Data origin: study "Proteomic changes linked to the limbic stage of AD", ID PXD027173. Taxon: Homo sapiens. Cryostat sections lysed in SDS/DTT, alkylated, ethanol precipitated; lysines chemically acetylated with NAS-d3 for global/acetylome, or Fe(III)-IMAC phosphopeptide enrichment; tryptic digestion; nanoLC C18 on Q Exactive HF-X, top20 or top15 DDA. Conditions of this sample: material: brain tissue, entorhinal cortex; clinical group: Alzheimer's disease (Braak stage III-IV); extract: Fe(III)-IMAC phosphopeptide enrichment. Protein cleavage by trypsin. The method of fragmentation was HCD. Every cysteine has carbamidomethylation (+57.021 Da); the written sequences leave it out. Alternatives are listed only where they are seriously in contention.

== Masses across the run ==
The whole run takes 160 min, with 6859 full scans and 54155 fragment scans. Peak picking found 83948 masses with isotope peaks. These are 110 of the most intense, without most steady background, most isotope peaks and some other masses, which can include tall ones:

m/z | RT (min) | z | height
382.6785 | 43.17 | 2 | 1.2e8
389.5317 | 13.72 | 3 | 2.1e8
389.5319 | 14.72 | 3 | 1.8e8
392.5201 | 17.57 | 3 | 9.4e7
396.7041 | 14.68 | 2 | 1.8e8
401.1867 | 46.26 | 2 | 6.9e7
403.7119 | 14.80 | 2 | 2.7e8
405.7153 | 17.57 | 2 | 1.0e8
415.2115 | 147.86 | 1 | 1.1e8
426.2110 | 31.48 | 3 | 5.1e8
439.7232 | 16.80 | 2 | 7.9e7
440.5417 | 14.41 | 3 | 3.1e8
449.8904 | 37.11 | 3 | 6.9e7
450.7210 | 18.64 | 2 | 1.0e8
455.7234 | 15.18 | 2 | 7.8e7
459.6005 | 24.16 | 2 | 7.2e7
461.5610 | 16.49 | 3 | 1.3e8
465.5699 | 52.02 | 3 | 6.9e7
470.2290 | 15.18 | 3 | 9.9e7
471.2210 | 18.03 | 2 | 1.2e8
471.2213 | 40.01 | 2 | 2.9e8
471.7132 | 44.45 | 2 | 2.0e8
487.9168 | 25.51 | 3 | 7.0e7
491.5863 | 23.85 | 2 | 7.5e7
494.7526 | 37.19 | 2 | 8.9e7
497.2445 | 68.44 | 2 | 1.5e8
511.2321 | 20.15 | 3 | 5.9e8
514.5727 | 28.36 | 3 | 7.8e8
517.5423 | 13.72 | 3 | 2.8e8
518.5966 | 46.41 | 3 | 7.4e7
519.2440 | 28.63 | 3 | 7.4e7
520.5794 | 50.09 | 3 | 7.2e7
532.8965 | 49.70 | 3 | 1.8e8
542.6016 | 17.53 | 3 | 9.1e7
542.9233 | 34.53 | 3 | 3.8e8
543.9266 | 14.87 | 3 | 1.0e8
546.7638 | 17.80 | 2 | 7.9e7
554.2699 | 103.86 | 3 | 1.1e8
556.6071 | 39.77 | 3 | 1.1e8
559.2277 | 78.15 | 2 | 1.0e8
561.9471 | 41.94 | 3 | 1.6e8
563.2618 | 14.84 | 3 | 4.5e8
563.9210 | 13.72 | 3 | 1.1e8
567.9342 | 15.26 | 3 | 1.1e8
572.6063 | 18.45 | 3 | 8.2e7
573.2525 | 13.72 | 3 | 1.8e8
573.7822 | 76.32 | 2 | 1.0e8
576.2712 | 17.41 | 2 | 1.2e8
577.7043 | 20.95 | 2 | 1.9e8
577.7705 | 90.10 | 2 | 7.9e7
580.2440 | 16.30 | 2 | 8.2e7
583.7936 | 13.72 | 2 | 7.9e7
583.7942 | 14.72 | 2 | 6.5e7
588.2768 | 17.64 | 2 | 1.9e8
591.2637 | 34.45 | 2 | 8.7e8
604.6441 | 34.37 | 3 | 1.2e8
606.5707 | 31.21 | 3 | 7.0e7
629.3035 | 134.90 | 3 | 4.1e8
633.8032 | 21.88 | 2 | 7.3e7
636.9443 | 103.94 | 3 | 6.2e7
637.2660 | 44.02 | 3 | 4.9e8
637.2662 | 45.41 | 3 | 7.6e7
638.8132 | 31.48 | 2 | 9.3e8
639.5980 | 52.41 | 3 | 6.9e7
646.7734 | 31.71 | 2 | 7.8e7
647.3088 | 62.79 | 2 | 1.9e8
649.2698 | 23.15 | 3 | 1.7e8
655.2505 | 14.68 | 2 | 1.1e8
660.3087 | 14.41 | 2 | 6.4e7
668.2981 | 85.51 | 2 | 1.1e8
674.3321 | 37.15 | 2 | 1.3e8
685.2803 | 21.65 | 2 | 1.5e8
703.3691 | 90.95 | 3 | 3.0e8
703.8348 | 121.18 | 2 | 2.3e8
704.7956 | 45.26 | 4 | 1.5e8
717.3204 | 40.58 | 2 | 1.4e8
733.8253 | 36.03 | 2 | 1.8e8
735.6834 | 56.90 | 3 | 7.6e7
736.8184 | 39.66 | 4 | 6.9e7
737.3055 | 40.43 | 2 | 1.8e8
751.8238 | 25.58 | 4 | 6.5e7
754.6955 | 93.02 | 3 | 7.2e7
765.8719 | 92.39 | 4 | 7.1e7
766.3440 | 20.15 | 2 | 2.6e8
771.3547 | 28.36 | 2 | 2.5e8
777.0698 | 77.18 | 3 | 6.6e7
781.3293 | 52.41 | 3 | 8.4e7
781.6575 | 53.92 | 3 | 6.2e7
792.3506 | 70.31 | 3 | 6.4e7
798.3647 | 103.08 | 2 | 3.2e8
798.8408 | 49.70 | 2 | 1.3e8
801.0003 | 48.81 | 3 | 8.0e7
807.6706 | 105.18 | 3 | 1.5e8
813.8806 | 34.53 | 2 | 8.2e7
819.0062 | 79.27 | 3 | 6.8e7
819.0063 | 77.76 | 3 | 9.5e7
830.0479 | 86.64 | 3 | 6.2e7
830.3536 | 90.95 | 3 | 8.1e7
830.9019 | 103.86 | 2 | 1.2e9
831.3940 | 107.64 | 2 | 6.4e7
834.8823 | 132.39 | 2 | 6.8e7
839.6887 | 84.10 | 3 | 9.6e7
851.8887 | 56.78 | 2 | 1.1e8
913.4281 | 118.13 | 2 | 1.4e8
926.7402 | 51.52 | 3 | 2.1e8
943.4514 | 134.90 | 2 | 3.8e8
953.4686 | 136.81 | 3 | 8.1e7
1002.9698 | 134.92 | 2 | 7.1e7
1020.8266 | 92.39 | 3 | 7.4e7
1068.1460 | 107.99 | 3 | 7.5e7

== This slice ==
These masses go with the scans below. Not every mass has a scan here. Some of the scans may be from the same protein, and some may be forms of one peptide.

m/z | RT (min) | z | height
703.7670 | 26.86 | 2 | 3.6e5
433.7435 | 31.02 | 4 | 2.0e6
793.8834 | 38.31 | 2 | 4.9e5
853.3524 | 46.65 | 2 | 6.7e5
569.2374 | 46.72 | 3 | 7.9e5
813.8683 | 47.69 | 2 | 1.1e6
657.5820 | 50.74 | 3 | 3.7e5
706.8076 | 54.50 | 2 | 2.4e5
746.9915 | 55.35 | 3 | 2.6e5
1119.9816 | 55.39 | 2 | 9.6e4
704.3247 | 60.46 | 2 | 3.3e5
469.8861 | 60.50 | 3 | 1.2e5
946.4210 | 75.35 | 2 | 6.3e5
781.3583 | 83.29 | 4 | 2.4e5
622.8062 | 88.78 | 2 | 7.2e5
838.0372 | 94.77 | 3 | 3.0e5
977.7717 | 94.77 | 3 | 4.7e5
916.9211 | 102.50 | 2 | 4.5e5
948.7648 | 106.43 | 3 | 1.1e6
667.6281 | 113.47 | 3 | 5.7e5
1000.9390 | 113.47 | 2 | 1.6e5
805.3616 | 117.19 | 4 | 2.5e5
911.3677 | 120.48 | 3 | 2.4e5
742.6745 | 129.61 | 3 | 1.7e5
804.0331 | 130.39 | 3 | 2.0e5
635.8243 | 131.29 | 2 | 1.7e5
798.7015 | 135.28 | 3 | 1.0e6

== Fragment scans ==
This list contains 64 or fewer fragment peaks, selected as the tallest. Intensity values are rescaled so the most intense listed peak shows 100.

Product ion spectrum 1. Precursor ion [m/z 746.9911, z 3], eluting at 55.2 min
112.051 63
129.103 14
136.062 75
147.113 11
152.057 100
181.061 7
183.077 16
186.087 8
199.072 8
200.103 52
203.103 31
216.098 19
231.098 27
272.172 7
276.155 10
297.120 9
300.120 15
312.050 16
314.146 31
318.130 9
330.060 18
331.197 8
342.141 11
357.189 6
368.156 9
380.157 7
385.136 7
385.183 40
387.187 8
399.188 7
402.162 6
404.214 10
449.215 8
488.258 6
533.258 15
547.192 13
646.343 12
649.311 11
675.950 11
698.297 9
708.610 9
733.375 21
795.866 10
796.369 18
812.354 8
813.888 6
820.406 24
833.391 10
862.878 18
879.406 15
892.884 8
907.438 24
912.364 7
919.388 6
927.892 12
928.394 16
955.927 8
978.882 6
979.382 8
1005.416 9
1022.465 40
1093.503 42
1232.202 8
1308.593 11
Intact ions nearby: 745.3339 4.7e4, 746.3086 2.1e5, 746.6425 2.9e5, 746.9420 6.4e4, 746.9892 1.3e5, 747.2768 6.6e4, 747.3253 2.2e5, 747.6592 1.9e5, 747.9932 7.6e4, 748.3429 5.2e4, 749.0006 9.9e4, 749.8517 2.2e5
Best hit: AQNAPS[+79.9663]PGQSQADSSSLEQEK (0.99)
Source protein: Myotubularin-related protein 5 (SBF1, O95248)
Peak annotations: 147.11 y1; 276.16 y2; 404.21 y3; 533.26 y4; 646.34 y5; 733.38 y6; 820.41 y7; 907.44 y8; 1022.47 y9; 1093.50 y10; 1308.59 y12; 795.87 y15++; 927.89 y17++; 200.10 b2; 314.15 b3; 385.18 b4; 129.10 y1-H2O; 387.19 y3-NH3; 183.08 b2-NH3; 297.12 b3-NH3; 368.16 b4-NH3; 833.39 b9-H3PO4; 357.19 a4; 402.16 int(SQAD); 547.19 int(PS[+79.9663]PGQ); 796.37 y15++ iso1; 928.39 y17++ iso1

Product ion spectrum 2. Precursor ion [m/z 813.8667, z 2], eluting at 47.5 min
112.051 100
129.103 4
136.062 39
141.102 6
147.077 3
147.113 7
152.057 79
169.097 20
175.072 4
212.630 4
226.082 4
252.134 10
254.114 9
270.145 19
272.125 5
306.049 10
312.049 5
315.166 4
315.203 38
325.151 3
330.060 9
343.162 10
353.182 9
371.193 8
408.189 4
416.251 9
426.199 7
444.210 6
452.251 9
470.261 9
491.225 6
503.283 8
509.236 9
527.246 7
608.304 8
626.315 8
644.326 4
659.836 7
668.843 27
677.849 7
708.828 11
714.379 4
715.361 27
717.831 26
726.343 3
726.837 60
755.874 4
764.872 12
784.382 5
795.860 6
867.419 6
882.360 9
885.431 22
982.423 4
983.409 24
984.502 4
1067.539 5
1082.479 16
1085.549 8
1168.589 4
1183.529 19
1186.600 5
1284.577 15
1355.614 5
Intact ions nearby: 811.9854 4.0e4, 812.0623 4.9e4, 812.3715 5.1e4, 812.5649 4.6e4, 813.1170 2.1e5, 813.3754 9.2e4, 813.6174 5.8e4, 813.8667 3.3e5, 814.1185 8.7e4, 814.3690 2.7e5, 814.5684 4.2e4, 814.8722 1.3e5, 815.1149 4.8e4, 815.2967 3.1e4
Best hit: NSLET[+79.9663]VGTPDSGRGR selected as M+1 (0.20); NSLETVGTPDS[+79.9663]GRGR selected as M+1 (0.10); NSLETVGT[+79.9663]PDSGRGR selected as M+1 (0.05); something unlisted (0.65)
Source protein: Synaptotagmin-7 (SYT7, O43581), if the peptide is right
Peak annotations for the first candidate: 315.17 b3; 444.21 b4; 882.36 b8; 885.43 y9-NH3; 984.50 y10-NH3; 426.20 b4-H2O; 527.25 b5-H3PO4; 626.32 b6-H3PO4; 784.38 b8-H3PO4

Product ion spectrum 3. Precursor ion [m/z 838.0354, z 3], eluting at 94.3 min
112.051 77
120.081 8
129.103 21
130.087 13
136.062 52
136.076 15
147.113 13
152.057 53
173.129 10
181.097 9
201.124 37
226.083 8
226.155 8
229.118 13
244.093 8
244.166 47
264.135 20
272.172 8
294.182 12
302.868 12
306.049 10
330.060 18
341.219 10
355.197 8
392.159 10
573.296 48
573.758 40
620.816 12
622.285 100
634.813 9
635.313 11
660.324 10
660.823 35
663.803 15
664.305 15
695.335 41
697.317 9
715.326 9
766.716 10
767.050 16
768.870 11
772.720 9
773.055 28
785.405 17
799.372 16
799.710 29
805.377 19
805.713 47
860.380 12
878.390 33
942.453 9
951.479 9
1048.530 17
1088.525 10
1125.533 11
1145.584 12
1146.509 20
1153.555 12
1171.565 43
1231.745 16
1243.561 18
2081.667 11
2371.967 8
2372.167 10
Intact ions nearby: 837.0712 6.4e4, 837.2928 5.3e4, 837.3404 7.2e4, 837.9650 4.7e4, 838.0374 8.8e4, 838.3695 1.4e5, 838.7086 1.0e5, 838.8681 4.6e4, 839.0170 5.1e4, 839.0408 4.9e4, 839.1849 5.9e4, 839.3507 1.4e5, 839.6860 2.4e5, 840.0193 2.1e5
Best hit: EVQDKDYPLT[+79.9663]PPPS[+79.9663]PTVDEPK (0.98)
Source protein: Intermembrane lipid transfer protein VPS13D (VPS13D, Q5THJ4)
Peak annotations: 147.11 y1; 244.17 y2; 785.41 y7; 1146.51 y10; 573.76 y10++; 1243.56 y11; 622.29 y11++; 229.12 b2; 715.33 b6; 878.39 b7; 1088.53 b9; 129.10 y1-H2O; 130.09 y1-NH3; 226.16 y2-H2O; 355.20 y3-H2O; 951.48 y9-H3PO4; 1048.53 y10-H3PO4; 1145.58 y11-H3PO4; 573.30 y11-H3PO4++; 663.80 y12-H3PO4++; 768.87 y14-H3PO4++; 697.32 b6-H2O; 860.38 b7-H2O; 1171.57 b10-H3PO4; 634.81 b11-H3PO4++; 201.12 a2; 805.38 prec-H3PO4+++; 244.09 int(QD); 392.16 int(PLT[+79.9663]); 136.08 Y immonium; 635.31 b11-H3PO4++ iso1; 664.31 y12-H3PO4++ iso1; 805.71 prec-H3PO4+++ iso1

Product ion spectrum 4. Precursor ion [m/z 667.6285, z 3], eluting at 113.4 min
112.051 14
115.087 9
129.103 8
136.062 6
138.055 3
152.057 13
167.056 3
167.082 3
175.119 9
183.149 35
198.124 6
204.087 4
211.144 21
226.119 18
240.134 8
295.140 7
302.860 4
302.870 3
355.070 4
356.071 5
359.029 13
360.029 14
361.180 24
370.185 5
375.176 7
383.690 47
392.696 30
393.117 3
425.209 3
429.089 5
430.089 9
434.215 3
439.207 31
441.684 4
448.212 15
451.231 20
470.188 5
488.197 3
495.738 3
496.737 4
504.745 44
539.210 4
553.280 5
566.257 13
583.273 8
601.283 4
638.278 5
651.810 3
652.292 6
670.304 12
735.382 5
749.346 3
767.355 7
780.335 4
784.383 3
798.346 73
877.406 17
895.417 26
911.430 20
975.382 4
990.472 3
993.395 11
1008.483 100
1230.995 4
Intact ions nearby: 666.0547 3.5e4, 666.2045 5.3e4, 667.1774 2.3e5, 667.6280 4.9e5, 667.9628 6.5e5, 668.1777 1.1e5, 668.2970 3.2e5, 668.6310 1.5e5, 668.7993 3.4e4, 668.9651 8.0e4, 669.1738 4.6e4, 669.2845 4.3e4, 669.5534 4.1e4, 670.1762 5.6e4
Best hit: EKDDLS[+79.9663]PQPLMTDFER (0.99)
Source protein: Intermembrane lipid transfer protein VPS13D (VPS13D, Q5THJ4)
Peak annotations: 175.12 y1; 451.23 y3; 226.12 y3++; 566.26 y4; 798.35 y6; 911.43 y7; 1008.48 y8; 504.75 y8++; 488.20 b4; 601.28 b5; 993.40 b8; 780.34 y6-H2O; 990.47 y8-H2O; 495.74 y8-H2O++; 651.81 y11-H3PO4++; 240.13 b2-H2O; 470.19 b4-H2O; 583.27 b5-H2O; 670.30 b6-H3PO4; 767.36 b7-H3PO4; 895.42 b8-H3PO4; 975.38 b8-H2O; 448.21 b8-H3PO4++; 496.74 b9-H3PO4++; 553.28 b10-H3PO4++; 183.15 int(PL-CO); 211.14 int(PL); 393.12 int(S[+79.9663]PQ)

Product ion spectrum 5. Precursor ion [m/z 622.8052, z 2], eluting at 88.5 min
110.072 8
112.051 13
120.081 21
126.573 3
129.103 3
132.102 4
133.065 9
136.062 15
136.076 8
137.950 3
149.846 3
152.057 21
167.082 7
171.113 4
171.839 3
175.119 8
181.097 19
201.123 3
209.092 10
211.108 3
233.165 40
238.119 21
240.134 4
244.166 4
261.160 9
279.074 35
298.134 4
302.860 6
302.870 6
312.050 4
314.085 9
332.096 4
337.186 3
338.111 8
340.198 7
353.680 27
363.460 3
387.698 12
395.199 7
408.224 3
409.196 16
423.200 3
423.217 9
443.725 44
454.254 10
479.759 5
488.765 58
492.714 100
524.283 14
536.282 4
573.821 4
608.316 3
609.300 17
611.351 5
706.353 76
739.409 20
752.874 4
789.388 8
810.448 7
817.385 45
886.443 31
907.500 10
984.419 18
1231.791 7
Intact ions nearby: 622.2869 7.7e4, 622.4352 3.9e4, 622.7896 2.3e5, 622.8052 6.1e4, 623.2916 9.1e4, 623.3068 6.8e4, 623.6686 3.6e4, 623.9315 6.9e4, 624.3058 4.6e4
Best hit: VAS[+79.9663]PAGAGTLHAL (0.99)
Source protein: Guanine nucleotide exchange protein SMCR8 (SMCR8, Q8TEV9)
Peak annotations: 132.10 y1; 340.20 y3; 611.35 y6; 739.41 y8; 810.45 y9; 907.50 y10; 454.25 y10++; 171.11 b2; 338.11 b3; 488.77 y11-H3PO4++; 524.28 y12-H3PO4++; 240.13 b3-H3PO4; 337.19 b4-H3PO4; 408.22 b5-H3PO4; 536.28 b7-H3PO4; 573.82 prec-H3PO4++; 110.07 H immonium

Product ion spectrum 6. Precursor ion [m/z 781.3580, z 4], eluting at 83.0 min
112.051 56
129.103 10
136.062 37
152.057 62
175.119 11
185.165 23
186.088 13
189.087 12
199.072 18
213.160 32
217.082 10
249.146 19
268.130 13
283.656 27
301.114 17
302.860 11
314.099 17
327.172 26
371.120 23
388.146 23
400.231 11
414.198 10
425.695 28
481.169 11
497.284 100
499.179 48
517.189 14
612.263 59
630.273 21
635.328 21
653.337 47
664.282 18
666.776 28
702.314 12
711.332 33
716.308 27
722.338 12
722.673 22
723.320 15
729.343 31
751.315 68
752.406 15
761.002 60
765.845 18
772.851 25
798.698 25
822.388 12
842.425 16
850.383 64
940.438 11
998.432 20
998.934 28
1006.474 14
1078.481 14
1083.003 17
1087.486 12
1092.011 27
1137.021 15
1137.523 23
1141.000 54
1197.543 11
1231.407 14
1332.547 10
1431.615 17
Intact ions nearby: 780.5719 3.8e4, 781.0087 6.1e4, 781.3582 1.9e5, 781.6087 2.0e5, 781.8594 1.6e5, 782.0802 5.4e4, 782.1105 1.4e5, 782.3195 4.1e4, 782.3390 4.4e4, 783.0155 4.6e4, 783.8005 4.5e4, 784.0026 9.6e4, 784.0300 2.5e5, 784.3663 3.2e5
Best hit: ESDGQLVLPSTPAHTHSDEDGVVSS[+79.9663]PPQR (0.99)
Source protein: Guanine nucleotide exchange protein SMCR8 (SMCR8, Q8TEV9)
Peak annotations: 175.12 y1; 400.23 y3; 497.28 y4; 249.15 y4++; 664.28 y5; 751.32 y6; 850.38 y7; 425.70 y7++; 1006.47 y9; 998.43 y18++; 1141.00 y21++; 761.00 y21+++; 1197.54 y22++; 798.70 y22+++; 217.08 b2; 517.19 b5; 630.27 b6; 729.34 b7; 842.43 b8; 1087.49 b21++; 1137.02 b22++; 283.66 y5-H3PO4++; 653.34 y6-H3PO4; 327.17 y6-H3PO4++; 752.41 y7-H3PO4; 1092.01 y21-H3PO4++; 199.07 b2-H2O; 314.10 b3-H2O; 371.12 b4-H2O; 499.18 b5-H2O; 612.26 b6-H2O; 711.33 b7-H2O; 1078.48 b21-H2O++; 189.09 a2; 185.17 int(LV-CO); 186.09 int(GQ); 213.16 int(LV); 301.11 int(DGQ); 388.15 int(SDGQ); 414.20 int(DGQL); 998.93 y18++ iso1; 1137.52 b22++ iso1

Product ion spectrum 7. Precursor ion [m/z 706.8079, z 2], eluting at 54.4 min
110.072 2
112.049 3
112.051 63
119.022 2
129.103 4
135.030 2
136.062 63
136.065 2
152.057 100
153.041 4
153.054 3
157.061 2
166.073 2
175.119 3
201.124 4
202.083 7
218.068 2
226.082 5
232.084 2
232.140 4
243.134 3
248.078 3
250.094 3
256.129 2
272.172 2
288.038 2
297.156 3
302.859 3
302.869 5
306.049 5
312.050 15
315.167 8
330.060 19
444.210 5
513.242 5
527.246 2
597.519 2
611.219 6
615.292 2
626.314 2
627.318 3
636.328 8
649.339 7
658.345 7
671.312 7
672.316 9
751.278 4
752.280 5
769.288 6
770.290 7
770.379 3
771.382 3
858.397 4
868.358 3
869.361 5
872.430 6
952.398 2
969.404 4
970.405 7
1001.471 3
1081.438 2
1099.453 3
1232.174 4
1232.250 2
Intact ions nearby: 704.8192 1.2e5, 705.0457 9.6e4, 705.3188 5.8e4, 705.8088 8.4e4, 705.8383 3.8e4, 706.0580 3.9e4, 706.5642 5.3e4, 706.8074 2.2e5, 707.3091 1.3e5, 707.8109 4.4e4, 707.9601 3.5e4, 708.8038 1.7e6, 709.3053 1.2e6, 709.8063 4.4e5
Best hit: NSLETVGTPDS[+79.9663]GR (0.98)
Source protein: Synaptotagmin-7 (SYT7, O43581)
Peak annotations: 175.12 y1; 232.14 y2; 611.22 y5; 769.29 y7; 868.36 y8; 969.40 y9; 202.08 b2; 315.17 b3; 444.21 b4; 513.24 y5-H3PO4; 671.31 y7-H3PO4; 751.28 y7-H2O; 770.38 y8-H3PO4; 297.16 b3-H2O; 527.25 b5-H2O; 626.31 b6-H2O

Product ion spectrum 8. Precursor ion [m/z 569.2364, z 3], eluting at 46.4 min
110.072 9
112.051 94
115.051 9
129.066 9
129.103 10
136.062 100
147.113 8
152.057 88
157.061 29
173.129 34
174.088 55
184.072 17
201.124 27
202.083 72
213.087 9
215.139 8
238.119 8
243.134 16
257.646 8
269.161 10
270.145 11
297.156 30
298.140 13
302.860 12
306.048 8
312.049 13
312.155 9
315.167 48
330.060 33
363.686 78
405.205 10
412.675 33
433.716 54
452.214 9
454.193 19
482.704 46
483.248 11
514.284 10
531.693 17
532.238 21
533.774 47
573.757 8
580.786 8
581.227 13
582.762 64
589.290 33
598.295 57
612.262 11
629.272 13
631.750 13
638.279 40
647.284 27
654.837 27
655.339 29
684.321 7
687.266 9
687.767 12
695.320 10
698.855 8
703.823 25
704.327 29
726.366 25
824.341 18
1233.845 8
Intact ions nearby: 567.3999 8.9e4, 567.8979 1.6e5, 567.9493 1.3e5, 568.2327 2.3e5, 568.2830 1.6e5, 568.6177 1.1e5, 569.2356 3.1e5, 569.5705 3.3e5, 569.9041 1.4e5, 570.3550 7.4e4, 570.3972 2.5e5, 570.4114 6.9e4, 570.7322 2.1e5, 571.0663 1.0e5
Best hit: NSLETVGT[+79.9663]PDS[+79.9663]GRGR (0.99)
Source protein: Synaptotagmin-7 (SYT7, O43581)
Peak annotations: 612.26 y5; 824.34 y7; 412.68 y7++; 531.69 y9++; 581.23 y10++; 631.75 y11++; 202.08 b2; 315.17 b3; 514.28 y5-H3PO4; 257.65 y5-H3PO4++; 726.37 y7-H3PO4; 363.69 y7-H3PO4++; 454.19 y8-H3PO4++; 482.70 y9-H3PO4++; 532.24 y10-H3PO4++; 582.76 y11-H3PO4++; 647.28 y12-H3PO4++; 687.27 y12-H2O++; 703.82 y13-H3PO4++; 184.07 b2-H2O; 297.16 b3-H2O; 298.14 b3-NH3; 684.32 b7-NH3; 174.09 a2; 173.13 int(SL-CO); 201.12 int(SL); 213.09 int(PD); 215.14 int(LE-CO); 243.13 int(LE); 687.77 y12-H2O++ iso1; 704.33 y13-H3PO4++ iso1

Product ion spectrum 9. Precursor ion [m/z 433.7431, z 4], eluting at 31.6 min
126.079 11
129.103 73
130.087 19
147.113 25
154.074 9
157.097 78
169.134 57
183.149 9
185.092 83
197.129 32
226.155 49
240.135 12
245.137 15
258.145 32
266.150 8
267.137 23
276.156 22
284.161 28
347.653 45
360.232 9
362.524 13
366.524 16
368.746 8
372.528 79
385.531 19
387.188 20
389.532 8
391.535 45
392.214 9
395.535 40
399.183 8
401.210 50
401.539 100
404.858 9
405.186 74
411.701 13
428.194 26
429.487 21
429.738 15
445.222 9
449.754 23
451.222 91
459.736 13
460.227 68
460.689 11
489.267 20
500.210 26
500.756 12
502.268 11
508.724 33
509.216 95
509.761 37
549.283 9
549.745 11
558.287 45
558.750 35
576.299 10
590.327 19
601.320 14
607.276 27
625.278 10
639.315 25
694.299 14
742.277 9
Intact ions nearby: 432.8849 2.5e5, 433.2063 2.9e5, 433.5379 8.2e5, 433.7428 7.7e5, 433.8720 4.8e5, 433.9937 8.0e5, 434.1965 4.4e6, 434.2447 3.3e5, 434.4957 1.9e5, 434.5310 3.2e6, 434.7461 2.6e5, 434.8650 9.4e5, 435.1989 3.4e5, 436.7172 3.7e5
Best hit: not identified

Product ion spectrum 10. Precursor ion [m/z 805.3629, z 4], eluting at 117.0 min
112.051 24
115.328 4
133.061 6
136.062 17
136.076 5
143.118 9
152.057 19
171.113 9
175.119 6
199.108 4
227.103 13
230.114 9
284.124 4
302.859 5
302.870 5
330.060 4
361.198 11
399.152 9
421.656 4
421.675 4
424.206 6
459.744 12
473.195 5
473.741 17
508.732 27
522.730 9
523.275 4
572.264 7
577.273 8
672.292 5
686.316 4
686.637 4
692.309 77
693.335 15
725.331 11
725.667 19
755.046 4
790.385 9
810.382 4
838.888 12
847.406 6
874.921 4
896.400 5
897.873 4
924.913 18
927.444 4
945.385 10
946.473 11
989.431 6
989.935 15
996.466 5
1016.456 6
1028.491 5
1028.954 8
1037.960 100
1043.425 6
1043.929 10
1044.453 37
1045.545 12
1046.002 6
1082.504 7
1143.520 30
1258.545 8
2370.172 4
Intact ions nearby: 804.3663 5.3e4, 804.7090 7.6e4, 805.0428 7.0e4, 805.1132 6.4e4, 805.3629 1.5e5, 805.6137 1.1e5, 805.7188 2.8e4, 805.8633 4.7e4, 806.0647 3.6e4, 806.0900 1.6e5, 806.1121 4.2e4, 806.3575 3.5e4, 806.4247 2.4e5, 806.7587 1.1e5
Best hit: AALSHSGS[+79.9663]PGVVPEGN[+0.9840]GTFLDDTHNVSEWR selected as M+1 (0.90)
Source protein: Intermembrane lipid transfer protein VPS13D (VPS13D, Q5THJ4)
Peak annotations: 175.12 y1; 361.20 y2; 577.27 y4; 790.39 y6; 927.44 y7; 1028.49 y8; 1258.55 y10; 686.32 y11++; 810.38 y13++; 838.89 y14++; 896.40 y15++; 924.91 y16++; 989.43 y17++; 692.31 y18+++; 725.33 y19+++; 945.39 b10; 473.20 b10++; 1044.45 b11; 522.73 b11++; 1143.52 b12; 572.26 b12++; 1037.96 b21++; 693.34 b8-H3PO4; 847.41 b10-H3PO4; 424.21 b10-H3PO4++; 946.47 b11-H3PO4; 473.74 b11-H3PO4++; 1045.55 b12-H3PO4; 523.28 b12-H3PO4++; 874.92 b19-H3PO4++; 1028.95 b21-H2O++; 1016.46 a11; 199.11 int(PE-CO); 227.10 int(PE); 284.12 int(PEG); 399.15 int(PEGN[+0.9840]); 725.67 y19+++ iso1; 989.94 y17++ iso1

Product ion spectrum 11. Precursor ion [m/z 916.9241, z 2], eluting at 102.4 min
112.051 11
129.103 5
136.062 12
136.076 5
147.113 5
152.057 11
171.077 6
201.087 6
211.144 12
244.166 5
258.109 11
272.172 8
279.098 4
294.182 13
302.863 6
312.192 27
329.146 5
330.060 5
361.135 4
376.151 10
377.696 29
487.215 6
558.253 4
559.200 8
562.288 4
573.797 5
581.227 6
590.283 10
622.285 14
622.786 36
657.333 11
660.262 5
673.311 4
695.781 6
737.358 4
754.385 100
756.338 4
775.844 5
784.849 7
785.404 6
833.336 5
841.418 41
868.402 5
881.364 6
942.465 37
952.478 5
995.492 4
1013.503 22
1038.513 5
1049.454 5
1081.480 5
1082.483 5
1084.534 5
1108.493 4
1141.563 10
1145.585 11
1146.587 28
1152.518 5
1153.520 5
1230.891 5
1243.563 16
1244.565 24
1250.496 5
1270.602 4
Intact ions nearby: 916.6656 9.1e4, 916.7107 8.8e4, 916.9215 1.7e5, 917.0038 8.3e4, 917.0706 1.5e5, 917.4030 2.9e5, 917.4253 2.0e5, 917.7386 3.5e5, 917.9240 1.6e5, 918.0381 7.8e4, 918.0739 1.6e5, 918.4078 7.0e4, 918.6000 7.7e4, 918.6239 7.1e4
Against scan 3, the neutral mass is about 679.25 Da lighter. Shared peaks include scan 3's y1, y2, y7, y11 and y11++.
Best hit: DYPLTPPPS[+79.9663]PTVDEPK (0.85); something unlisted (0.15)
Source protein: Intermembrane lipid transfer protein VPS13D (VPS13D, Q5THJ4)
Peak annotations: 147.11 y1; 244.17 y2; 785.40 y7; 1049.45 y9; 1243.56 y11; 622.29 y11++; 279.10 b2; 376.15 b3; 590.28 b5; 129.10 y1-H2O; 1145.59 y11-H3PO4; 562.29 a5; 136.08 Y immonium

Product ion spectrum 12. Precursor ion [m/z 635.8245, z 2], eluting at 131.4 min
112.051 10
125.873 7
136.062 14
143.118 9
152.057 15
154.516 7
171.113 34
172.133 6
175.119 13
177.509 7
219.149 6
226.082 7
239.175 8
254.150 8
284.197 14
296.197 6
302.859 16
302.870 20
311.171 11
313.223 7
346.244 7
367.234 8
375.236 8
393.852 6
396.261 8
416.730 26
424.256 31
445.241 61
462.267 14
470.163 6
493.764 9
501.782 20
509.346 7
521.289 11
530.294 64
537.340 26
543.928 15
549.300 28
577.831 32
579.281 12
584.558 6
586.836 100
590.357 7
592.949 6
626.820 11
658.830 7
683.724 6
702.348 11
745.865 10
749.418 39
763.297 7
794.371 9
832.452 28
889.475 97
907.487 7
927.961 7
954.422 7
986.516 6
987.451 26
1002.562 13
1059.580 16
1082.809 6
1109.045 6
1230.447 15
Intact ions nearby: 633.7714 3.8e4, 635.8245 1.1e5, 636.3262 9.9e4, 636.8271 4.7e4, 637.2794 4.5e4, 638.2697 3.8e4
Best hit: LGLGT[+79.9663]LSSSLSR (0.98)
Source protein: Myotubularin-related protein 5 (SBF1, O95248)
Peak annotations: 175.12 y1; 375.24 y3; 462.27 y4; 549.30 y5; 749.42 y7; 987.45 y9; 579.28 y11++; 171.11 b2; 284.20 b3; 445.24 y4-NH3; 832.45 y8-H3PO4; 416.73 y8-H3PO4++; 889.48 y9-H3PO4; 1002.56 y10-H3PO4; 501.78 y10-H3PO4++; 1059.58 y11-H3PO4; 530.29 y11-H3PO4++; 424.26 b5-H3PO4; 537.34 b6-H3PO4; 143.12 a2; 586.84 prec-H3PO4++; 626.82 prec-H2O++

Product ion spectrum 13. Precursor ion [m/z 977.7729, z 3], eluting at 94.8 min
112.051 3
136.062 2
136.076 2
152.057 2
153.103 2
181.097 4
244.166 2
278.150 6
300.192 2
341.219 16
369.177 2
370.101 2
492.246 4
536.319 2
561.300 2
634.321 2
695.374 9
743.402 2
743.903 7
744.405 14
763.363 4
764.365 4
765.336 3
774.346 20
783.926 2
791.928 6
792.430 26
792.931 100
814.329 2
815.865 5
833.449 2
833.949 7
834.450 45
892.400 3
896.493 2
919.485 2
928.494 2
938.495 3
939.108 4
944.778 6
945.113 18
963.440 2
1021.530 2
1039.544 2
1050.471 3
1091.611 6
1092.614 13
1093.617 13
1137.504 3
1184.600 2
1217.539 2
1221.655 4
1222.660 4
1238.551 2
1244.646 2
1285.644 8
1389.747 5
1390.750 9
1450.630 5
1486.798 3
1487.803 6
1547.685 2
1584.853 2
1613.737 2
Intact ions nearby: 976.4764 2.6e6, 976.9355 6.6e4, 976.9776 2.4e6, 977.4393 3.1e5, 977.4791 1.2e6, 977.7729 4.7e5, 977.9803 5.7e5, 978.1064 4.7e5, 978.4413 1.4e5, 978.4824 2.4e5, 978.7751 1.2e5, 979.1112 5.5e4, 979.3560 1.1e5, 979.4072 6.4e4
Best hit: SVLVHSSVETYT[+79.9663]PPDTSSASEDEGSLR selected as M+1 (0.98)
Source protein: Disco-interacting protein 2 homolog A (DIP2A, Q14689)
Peak annotations: 561.30 y5; 892.40 y8; 963.44 y9; 1050.47 y10; 1137.50 y11; 1238.55 y12; 1450.63 y14; 1547.69 y15; 774.35 y15++; 300.19 b3; 536.32 b5; 938.50 b9; 1039.54 b10; 765.34 y15-H2O++; 815.87 y16-H3PO4++; 1217.54 y23-H3PO4++; 1021.53 b10-H2O; 1184.60 b11-H2O; 1285.64 b12-H3PO4; 944.78 prec-H3PO4+++; 136.08 Y immonium; 945.11 prec-H3PO4+++ iso1

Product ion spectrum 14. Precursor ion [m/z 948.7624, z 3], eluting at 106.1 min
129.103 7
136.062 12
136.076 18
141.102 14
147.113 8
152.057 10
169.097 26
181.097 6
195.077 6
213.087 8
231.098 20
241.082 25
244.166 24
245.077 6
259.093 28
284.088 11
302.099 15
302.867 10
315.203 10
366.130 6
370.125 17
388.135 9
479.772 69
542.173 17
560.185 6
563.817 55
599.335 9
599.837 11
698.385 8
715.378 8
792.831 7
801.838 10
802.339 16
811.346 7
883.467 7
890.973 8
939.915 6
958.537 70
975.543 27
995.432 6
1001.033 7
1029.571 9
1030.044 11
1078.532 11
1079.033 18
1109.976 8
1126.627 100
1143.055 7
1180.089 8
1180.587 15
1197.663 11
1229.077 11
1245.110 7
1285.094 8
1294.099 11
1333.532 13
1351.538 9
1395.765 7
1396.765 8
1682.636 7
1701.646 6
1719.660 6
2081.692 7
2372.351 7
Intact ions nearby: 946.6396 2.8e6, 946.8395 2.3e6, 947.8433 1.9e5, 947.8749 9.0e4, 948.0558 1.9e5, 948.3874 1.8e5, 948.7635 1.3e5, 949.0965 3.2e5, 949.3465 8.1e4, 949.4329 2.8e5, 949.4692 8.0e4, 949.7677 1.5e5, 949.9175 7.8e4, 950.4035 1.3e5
Best hit: EEEGDEGGQTHLS[+79.9663]PTAPAPSAQLFAPK (0.85); EEEGDEGGQT[+79.9663]HLSPTAPAPSAQLFAPK (0.10)
Source protein: Myotubularin-related protein 5 (SBF1, O95248)
Peak annotations for the first candidate: 147.11 y1; 244.17 y2; 315.20 y3; 958.54 y9; 479.77 y9++; 1029.57 y10; 1126.63 y11; 563.82 y11++; 1197.66 y12; 599.34 y12++; 1395.77 y14; 698.39 y14++; 1078.53 y21++; 1143.06 y22++; 1229.08 y24++; 259.09 b2; 388.14 b3; 560.19 b5; 129.10 y1-H2O; 1001.03 y20-H3PO4++; 1180.09 y24-H3PO4++; 1285.09 y25-NH3++; 241.08 b2-H2O; 370.13 b3-H2O; 542.17 b5-H2O; 1351.54 b13-H3PO4; 231.10 a2; 141.10 int(AP-CO); 169.10 int(AP); 245.08 int(DE); 284.09 int(EGD-H2O); 302.10 int(EGD); 599.84 y12++ iso1; 1079.03 y21++ iso1; 1180.59 y24-H3PO4++ iso1; 1396.77 y14 iso1

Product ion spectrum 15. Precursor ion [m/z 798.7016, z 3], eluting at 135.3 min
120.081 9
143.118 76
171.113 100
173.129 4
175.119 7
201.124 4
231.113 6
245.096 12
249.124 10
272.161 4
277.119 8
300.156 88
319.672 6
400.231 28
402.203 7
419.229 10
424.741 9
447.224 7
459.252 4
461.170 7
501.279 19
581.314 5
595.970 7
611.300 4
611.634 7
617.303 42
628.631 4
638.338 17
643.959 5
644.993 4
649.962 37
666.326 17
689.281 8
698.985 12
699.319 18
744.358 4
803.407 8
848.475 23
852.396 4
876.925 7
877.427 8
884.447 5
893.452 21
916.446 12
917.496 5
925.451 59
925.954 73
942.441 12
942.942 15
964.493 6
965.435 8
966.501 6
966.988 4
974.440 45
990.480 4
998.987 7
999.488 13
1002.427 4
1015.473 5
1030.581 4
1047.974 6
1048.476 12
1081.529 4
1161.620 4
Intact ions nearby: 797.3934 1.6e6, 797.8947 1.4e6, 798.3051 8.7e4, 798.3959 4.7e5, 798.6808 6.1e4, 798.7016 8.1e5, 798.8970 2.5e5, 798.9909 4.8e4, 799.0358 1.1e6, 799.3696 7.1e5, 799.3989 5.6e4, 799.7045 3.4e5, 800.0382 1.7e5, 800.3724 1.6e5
Best hit: GLEFPM[+15.9949]TDLDMLS[+79.9663]PIHTPQR (0.99)
Source protein: Target of Myb1 membrane trafficking protein (TOM1, O60784)
Peak annotations: 175.12 y1; 400.23 y3; 501.28 y4; 638.34 y5; 319.67 y5++; 848.48 y7; 424.74 y7++; 1015.47 y8; 744.36 y12++; 852.40 y14++; 974.44 y16++; 1047.97 y17++; 698.99 y17+++; 171.11 b2; 300.16 b3; 447.22 b4; 917.50 y8-H3PO4; 459.25 y8-H3PO4++; 1030.58 y9-H3PO4; 1161.62 y10-H3PO4; 581.31 y10-H3PO4++; 803.41 y14-H3PO4++; 876.93 y15-H3PO4++; 925.45 y16-H3PO4++; 942.44 y16-CH4SO++; 965.44 y16-H2O++; 998.99 y17-H3PO4++; 143.12 a2; 272.16 a3; 419.23 a4; 245.10 int(PM[+15.9949]); 249.12 int(EF-CO); 277.12 int(EF); 461.17 int(PM[+15.9949]TD); 689.28 int(PM[+15.9949]TDLD); 120.08 F immonium; 699.32 y17+++ iso1; 877.43 y15-H3PO4++ iso1; 925.95 y16-H3PO4++ iso1; 942.94 y16-CH4SO++ iso1; 999.49 y17-H3PO4++ iso1; 1048.48 y17++ iso1

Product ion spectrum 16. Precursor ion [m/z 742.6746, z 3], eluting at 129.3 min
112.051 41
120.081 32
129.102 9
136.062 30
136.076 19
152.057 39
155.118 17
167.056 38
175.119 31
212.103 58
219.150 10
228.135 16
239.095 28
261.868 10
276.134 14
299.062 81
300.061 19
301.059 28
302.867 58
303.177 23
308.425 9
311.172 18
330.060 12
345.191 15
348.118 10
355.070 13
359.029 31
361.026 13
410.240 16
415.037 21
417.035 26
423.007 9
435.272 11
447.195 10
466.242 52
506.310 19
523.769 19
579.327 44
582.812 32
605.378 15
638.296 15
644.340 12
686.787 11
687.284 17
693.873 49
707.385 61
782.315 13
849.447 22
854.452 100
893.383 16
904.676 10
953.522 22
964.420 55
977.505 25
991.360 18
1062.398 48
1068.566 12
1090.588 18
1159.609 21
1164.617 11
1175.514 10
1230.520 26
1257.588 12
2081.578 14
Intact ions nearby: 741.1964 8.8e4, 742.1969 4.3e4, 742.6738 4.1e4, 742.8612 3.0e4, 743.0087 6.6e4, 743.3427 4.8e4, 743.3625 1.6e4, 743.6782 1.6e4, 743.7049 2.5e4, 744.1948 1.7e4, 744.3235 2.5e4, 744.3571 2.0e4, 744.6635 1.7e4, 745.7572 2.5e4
Best hit: S[+79.9663]LPSHMEEAPNVFQLYQR (0.70); SLPS[+79.9663]HMEEAPNVFQLYQR (0.25)
Source protein: Intermembrane lipid transfer protein VPS13D (VPS13D, Q5THJ4)
Peak annotations for the first candidate: 175.12 y1; 303.18 y2; 466.24 y3; 579.33 y4; 707.39 y5; 854.45 y6; 953.52 y7; 1164.62 y9; 582.81 y9++; 991.36 b8; 1062.40 b9; 686.79 b12++; 893.38 b8-H3PO4; 447.20 b8-H3PO4++; 964.42 b9-H3PO4; 1175.51 b11-H3PO4; 311.17 int(PNV); 120.08 F immonium; 136.08 Y immonium; 687.28 b12++ iso1

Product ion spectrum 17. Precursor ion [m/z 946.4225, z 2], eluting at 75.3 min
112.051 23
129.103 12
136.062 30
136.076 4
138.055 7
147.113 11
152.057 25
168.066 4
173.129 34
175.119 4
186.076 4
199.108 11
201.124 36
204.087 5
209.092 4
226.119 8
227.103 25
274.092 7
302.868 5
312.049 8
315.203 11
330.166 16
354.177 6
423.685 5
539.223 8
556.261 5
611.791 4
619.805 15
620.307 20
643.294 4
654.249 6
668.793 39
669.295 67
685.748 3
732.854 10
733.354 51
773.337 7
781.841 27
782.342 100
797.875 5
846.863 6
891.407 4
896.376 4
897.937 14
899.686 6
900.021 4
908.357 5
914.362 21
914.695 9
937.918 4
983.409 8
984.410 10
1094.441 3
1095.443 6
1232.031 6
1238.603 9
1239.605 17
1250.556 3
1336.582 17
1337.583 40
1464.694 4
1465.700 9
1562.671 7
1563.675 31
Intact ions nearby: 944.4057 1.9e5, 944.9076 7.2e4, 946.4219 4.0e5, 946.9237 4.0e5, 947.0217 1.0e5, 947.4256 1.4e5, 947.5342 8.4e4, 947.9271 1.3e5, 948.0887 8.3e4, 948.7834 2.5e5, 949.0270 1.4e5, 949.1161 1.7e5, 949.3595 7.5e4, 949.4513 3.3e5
Best hit: SLEPEPQQSLEDGS[+79.9663]PAK (0.98)
Source protein: Protein HID1 (HID1, Q8IV36)
Peak annotations: 147.11 y1; 315.20 y3; 539.22 y5; 654.25 y6; 896.38 y8; 983.41 y9; 1336.58 y12; 668.79 y12++; 1562.67 y14; 781.84 y14++; 201.12 b2; 330.17 b3; 556.26 b5; 129.10 y1-H2O; 1094.44 y10-NH3; 619.81 y12-H3PO4++; 1464.69 y14-H3PO4; 732.85 y14-H3PO4++; 173.13 a2; 354.18 int(PQQ); 620.31 y12-H3PO4++ iso1

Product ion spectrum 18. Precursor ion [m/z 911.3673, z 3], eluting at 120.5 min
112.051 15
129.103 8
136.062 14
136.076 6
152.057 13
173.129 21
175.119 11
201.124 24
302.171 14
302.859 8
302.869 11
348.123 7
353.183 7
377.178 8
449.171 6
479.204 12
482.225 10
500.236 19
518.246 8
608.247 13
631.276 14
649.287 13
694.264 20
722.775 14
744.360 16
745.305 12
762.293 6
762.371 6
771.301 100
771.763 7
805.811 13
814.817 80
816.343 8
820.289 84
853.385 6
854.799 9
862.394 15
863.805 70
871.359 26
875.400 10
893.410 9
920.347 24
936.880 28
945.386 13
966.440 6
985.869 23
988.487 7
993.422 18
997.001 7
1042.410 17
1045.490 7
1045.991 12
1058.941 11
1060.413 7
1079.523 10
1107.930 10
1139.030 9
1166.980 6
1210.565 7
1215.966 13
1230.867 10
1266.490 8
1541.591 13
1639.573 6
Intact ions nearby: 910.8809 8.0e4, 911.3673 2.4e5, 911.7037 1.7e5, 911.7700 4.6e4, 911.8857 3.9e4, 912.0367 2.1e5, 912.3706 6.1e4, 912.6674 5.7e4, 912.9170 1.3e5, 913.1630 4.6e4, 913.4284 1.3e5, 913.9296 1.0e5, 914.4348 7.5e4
Best hit: SLTSEMLMLSPGS[+79.9663]EEDEAHEGCSR (0.99)
Source protein: Synaptotagmin-7 (SYT7, O43581)
Peak annotations: 175.12 y1; 479.20 y4; 608.25 y5; 745.31 y6; 816.34 y7; 945.39 y8; 1060.41 y9; 771.76 y13++; 1639.57 y14; 820.29 y14++; 863.81 y15++; 920.35 y16++; 985.87 y17++; 1042.41 y18++; 1107.93 y19++; 1215.97 y21++; 1266.49 y22++; 201.12 b2; 302.17 b3; 518.25 b5; 649.29 b6; 762.37 b7; 893.41 b8; 694.26 y12-H3PO4++; 722.78 y13-H3PO4++; 1541.59 y14-H3PO4; 771.30 y14-H3PO4++; 814.82 y15-H3PO4++; 854.80 y15-H2O++; 871.36 y16-H3PO4++; 936.88 y17-H3PO4++; 993.42 y18-H3PO4++; 1058.94 y19-H3PO4++; 1166.98 y21-H3PO4++; 500.24 b5-H2O; 631.28 b6-H2O; 744.36 b7-H2O; 875.40 b8-H2O; 988.49 b9-H2O; 173.13 a2; 348.12 int(SEM); 449.17 int(TSEM)

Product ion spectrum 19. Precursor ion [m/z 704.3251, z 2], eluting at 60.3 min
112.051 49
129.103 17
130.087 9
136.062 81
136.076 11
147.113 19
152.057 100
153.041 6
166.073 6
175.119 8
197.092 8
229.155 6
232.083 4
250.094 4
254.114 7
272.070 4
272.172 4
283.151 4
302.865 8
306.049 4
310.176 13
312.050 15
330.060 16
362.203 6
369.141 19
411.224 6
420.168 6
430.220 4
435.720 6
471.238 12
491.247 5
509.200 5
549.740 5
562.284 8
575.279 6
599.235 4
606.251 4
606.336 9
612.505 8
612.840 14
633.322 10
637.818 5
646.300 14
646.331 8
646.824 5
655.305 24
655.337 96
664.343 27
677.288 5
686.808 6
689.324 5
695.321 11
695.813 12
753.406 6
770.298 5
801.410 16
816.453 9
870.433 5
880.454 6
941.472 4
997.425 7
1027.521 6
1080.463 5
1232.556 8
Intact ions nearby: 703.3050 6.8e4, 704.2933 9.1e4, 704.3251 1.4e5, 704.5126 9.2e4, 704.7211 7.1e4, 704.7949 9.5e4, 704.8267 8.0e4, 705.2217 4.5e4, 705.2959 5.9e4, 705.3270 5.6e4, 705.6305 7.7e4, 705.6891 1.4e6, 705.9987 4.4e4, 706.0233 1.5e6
Best hit: GRS[+79.9663]FAGNLNTYK (0.99)
Source protein: ATP-dependent 6-phosphofructokinase, platelet type (PFKP, Q01813)
Peak annotations: 147.11 y1; 310.18 y2; 411.22 y3; 880.45 y8; 1027.52 y9; 599.24 b5; 770.30 b7; 997.43 b9; 549.74 b10++; 129.10 y1-H2O; 130.09 y1-NH3; 283.15 b3-H3PO4; 430.22 b4-H3PO4; 1080.46 b10-H2O; 655.34 prec-H3PO4++; 695.32 prec-H2O++; 695.81 prec-NH3++; 136.08 Y immonium

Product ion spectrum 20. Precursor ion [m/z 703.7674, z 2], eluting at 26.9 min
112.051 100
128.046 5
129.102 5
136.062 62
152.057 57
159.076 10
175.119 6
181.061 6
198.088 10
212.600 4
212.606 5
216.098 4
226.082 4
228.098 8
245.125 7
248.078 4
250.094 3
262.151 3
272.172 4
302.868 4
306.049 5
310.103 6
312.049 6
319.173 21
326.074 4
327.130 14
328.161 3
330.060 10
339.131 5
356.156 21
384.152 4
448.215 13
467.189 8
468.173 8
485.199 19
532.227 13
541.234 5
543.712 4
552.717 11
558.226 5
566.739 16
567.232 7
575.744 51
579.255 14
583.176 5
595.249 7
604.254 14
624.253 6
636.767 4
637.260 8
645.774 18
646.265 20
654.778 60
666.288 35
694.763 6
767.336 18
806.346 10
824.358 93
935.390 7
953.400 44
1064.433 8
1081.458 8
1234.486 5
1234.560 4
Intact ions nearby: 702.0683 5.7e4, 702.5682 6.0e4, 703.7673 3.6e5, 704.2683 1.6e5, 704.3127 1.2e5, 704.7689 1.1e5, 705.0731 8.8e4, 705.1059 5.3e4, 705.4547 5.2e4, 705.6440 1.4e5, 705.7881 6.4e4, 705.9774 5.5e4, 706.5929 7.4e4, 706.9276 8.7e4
Best hit: TGS[+79.9663]QEGTSMEGSR (0.99)
Source protein: Protein HID1 (HID1, Q8IV36)
Peak annotations: 175.12 y1; 262.15 y2; 319.17 y3; 448.22 y4; 579.26 y5; 666.29 y6; 767.34 y7; 824.36 y8; 953.40 y9; 1081.46 y10; 541.23 y10++; 159.08 b2; 326.07 b3; 583.18 b5; 245.13 y2-NH3; 806.35 y8-H2O; 935.39 y9-H2O; 1064.43 y10-NH3; 532.23 y10-H2O++; 575.74 y11-H3PO4++; 604.25 y12-H3PO4++; 228.10 b3-H3PO4; 356.16 b4-H3PO4; 485.20 b5-H3PO4; 654.78 prec-H3PO4++; 694.76 prec-H2O++

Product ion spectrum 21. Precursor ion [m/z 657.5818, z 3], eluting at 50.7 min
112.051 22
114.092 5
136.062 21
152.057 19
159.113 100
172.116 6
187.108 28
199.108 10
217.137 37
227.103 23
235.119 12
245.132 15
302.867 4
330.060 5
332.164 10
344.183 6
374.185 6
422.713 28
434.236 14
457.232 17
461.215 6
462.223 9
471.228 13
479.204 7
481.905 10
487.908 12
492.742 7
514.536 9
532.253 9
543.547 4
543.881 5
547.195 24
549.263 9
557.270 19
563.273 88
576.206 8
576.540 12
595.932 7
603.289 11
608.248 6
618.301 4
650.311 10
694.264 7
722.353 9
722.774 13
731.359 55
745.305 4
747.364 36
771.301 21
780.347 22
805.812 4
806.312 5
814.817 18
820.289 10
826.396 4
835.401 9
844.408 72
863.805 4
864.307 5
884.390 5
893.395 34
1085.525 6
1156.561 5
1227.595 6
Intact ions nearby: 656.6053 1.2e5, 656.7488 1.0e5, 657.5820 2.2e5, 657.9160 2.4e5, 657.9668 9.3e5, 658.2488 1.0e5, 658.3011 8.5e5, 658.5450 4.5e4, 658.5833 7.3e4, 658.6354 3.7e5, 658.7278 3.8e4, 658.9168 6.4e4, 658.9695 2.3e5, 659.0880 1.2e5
Compared with scan 18, this peptide measures about 761.36 Da lighter. Shared peaks include that scan's y4, y5, y6, y14++ and y15++.
Best hit: MLSPGS[+79.9663]EEDEAHEGCSR (0.98)
Source protein: Synaptotagmin-7 (SYT7, O43581)
Peak annotations: 479.20 y4; 608.25 y5; 745.31 y6; 820.29 y14++; 547.20 y14+++; 863.81 y15++; 576.21 y15+++; 245.13 b2; 332.16 b3; 694.26 y12-H3PO4++; 722.77 y13-H3PO4++; 771.30 y14-H3PO4++; 814.82 y15-H3PO4++; 806.31 b15-H3PO4++; 217.14 a2; 576.54 y15+++ iso1; 864.31 y15++ iso1

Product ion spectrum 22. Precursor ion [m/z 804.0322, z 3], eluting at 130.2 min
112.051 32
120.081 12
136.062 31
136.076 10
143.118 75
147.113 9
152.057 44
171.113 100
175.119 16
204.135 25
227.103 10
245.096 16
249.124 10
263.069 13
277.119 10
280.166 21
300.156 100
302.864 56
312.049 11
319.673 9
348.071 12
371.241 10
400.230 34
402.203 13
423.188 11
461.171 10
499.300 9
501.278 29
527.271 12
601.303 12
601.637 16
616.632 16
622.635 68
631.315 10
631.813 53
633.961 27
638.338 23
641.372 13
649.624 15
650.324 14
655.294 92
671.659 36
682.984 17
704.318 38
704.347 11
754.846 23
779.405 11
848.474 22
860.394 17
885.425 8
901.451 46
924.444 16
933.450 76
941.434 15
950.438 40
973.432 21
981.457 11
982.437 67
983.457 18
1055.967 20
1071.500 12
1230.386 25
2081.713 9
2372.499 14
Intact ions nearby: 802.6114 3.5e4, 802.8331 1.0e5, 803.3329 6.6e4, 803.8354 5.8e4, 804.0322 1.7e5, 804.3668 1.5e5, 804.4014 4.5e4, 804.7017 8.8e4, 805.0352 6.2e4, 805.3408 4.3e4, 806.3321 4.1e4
Against scan 15, this peptide measures about 15.99 Da heavier. Recurring here: scan 15's b2, b3, y1, y3, y4, y5, y5++ and y7. Shifted by that mass, divided by the ion's charge: that scan's y14++ to 860.39, y16++ to 982.44, y17++ to 1055.97, y17+++ to 704.32.
Best hit: GLEFPM[+15.9949]TDLDM[+15.9949]LS[+79.9663]PIHTPQR (0.90)
Source protein: Target of Myb1 membrane trafficking protein (TOM1, O60784)
Peak annotations: 175.12 y1; 400.23 y3; 501.28 y4; 638.34 y5; 319.67 y5++; 848.47 y7; 860.39 y14++; 982.44 y16++; 1055.97 y17++; 704.32 y17+++; 171.11 b2; 300.16 b3; 933.45 y16-H3PO4++; 950.44 y16-CH4SO++; 973.43 y16-H2O++; 1071.50 y18-H3PO4++; 143.12 a2; 461.17 int(PM[+15.9949]TD); 120.08 F immonium

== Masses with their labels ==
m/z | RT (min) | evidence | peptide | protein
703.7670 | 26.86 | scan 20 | TGS[+79.9663]QEGTSMEGSR | HID1
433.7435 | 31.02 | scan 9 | not assigned | -
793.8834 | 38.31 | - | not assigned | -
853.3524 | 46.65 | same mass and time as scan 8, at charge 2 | NSLETVGT[+79.9663]PDS[+79.9663]GRGR | SYT7
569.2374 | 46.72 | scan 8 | NSLETVGT[+79.9663]PDS[+79.9663]GRGR | SYT7
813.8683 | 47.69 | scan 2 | NSLET[+79.9663]VGTPDSGRGR selected as M+1 (only a guess) | SYT7, if the peptide is right
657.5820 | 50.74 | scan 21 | MLSPGS[+79.9663]EEDEAHEGCSR | SYT7
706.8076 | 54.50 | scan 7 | NSLETVGTPDS[+79.9663]GR | SYT7
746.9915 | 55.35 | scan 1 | AQNAPS[+79.9663]PGQSQADSSSLEQEK | SBF1
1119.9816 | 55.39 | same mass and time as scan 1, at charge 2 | AQNAPS[+79.9663]PGQSQADSSSLEQEK | SBF1
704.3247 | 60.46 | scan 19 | GRS[+79.9663]FAGNLNTYK | PFKP
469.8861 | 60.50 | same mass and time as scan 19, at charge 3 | GRS[+79.9663]FAGNLNTYK | PFKP
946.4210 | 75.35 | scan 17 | SLEPEPQQSLEDGS[+79.9663]PAK | HID1
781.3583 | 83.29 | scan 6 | ESDGQLVLPSTPAHTHSDEDGVVSS[+79.9663]PPQR | SMCR8
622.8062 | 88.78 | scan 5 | VAS[+79.9663]PAGAGTLHAL | SMCR8
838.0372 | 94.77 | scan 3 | EVQDKDYPLT[+79.9663]PPPS[+79.9663]PTVDEPK | VPS13D
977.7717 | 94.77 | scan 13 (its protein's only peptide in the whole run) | SVLVHSSVETYT[+79.9663]PPDTSSASEDEGSLR selected as M+1 | DIP2A (rests on one peptide)
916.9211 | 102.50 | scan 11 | DYPLTPPPS[+79.9663]PTVDEPK | VPS13D
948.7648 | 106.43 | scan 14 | EEEGDEGGQTHLS[+79.9663]PTAPAPSAQLFAPK (site uncertain) | SBF1
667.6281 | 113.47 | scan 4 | EKDDLS[+79.9663]PQPLMTDFER | VPS13D
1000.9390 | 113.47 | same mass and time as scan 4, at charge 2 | EKDDLS[+79.9663]PQPLMTDFER | VPS13D
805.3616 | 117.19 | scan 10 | AALSHSGS[+79.9663]PGVVPEGN[+0.9840]GTFLDDTHNVSEWR selected as M+1 | VPS13D
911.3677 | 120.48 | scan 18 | SLTSEMLMLSPGS[+79.9663]EEDEAHEGCSR | SYT7
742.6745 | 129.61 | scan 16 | S[+79.9663]LPSHMEEAPNVFQLYQR (site uncertain) | VPS13D
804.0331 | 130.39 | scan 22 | GLEFPM[+15.9949]TDLDM[+15.9949]LS[+79.9663]PIHTPQR | TOM1
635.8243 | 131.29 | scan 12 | LGLGT[+79.9663]LSSSLSR | SBF1
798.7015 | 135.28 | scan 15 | GLEFPM[+15.9949]TDLDMLS[+79.9663]PIHTPQR | TOM1

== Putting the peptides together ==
- Scans 1, 12 and 14: 3 peptides of Myotubularin-related protein 5 (SBF1, O95248). These scans cover residues 106-132, 1134-1145 and 1224-1244 of its 1868 residues.
- Scans 3, 4, 10, 11 and 16: 5 peptides of Intermembrane lipid transfer protein VPS13D (VPS13D, Q5THJ4). These scans cover residues 1133-1148, 1724-1741, 1752-1772 and 2912-2941 of its 4388 residues.
- Scans 5 and 6: 2 peptides of Guanine nucleotide exchange protein SMCR8 (SMCR8, Q8TEV9). These scans cover residues 590-618 and 788-800 of its 937 residues.
- Scans 7, 8, 18 and 21: 4 peptides of Synaptotagmin-7 (SYT7, O43581). These scans cover residues 51-65 and 110-133 of its 403 residues. Scan 2 may belong here too.
- Scans 17 and 20: 2 peptides of Protein HID1 (HID1, Q8IV36). These scans cover residues 591-603 and 640-656 of its 788 residues.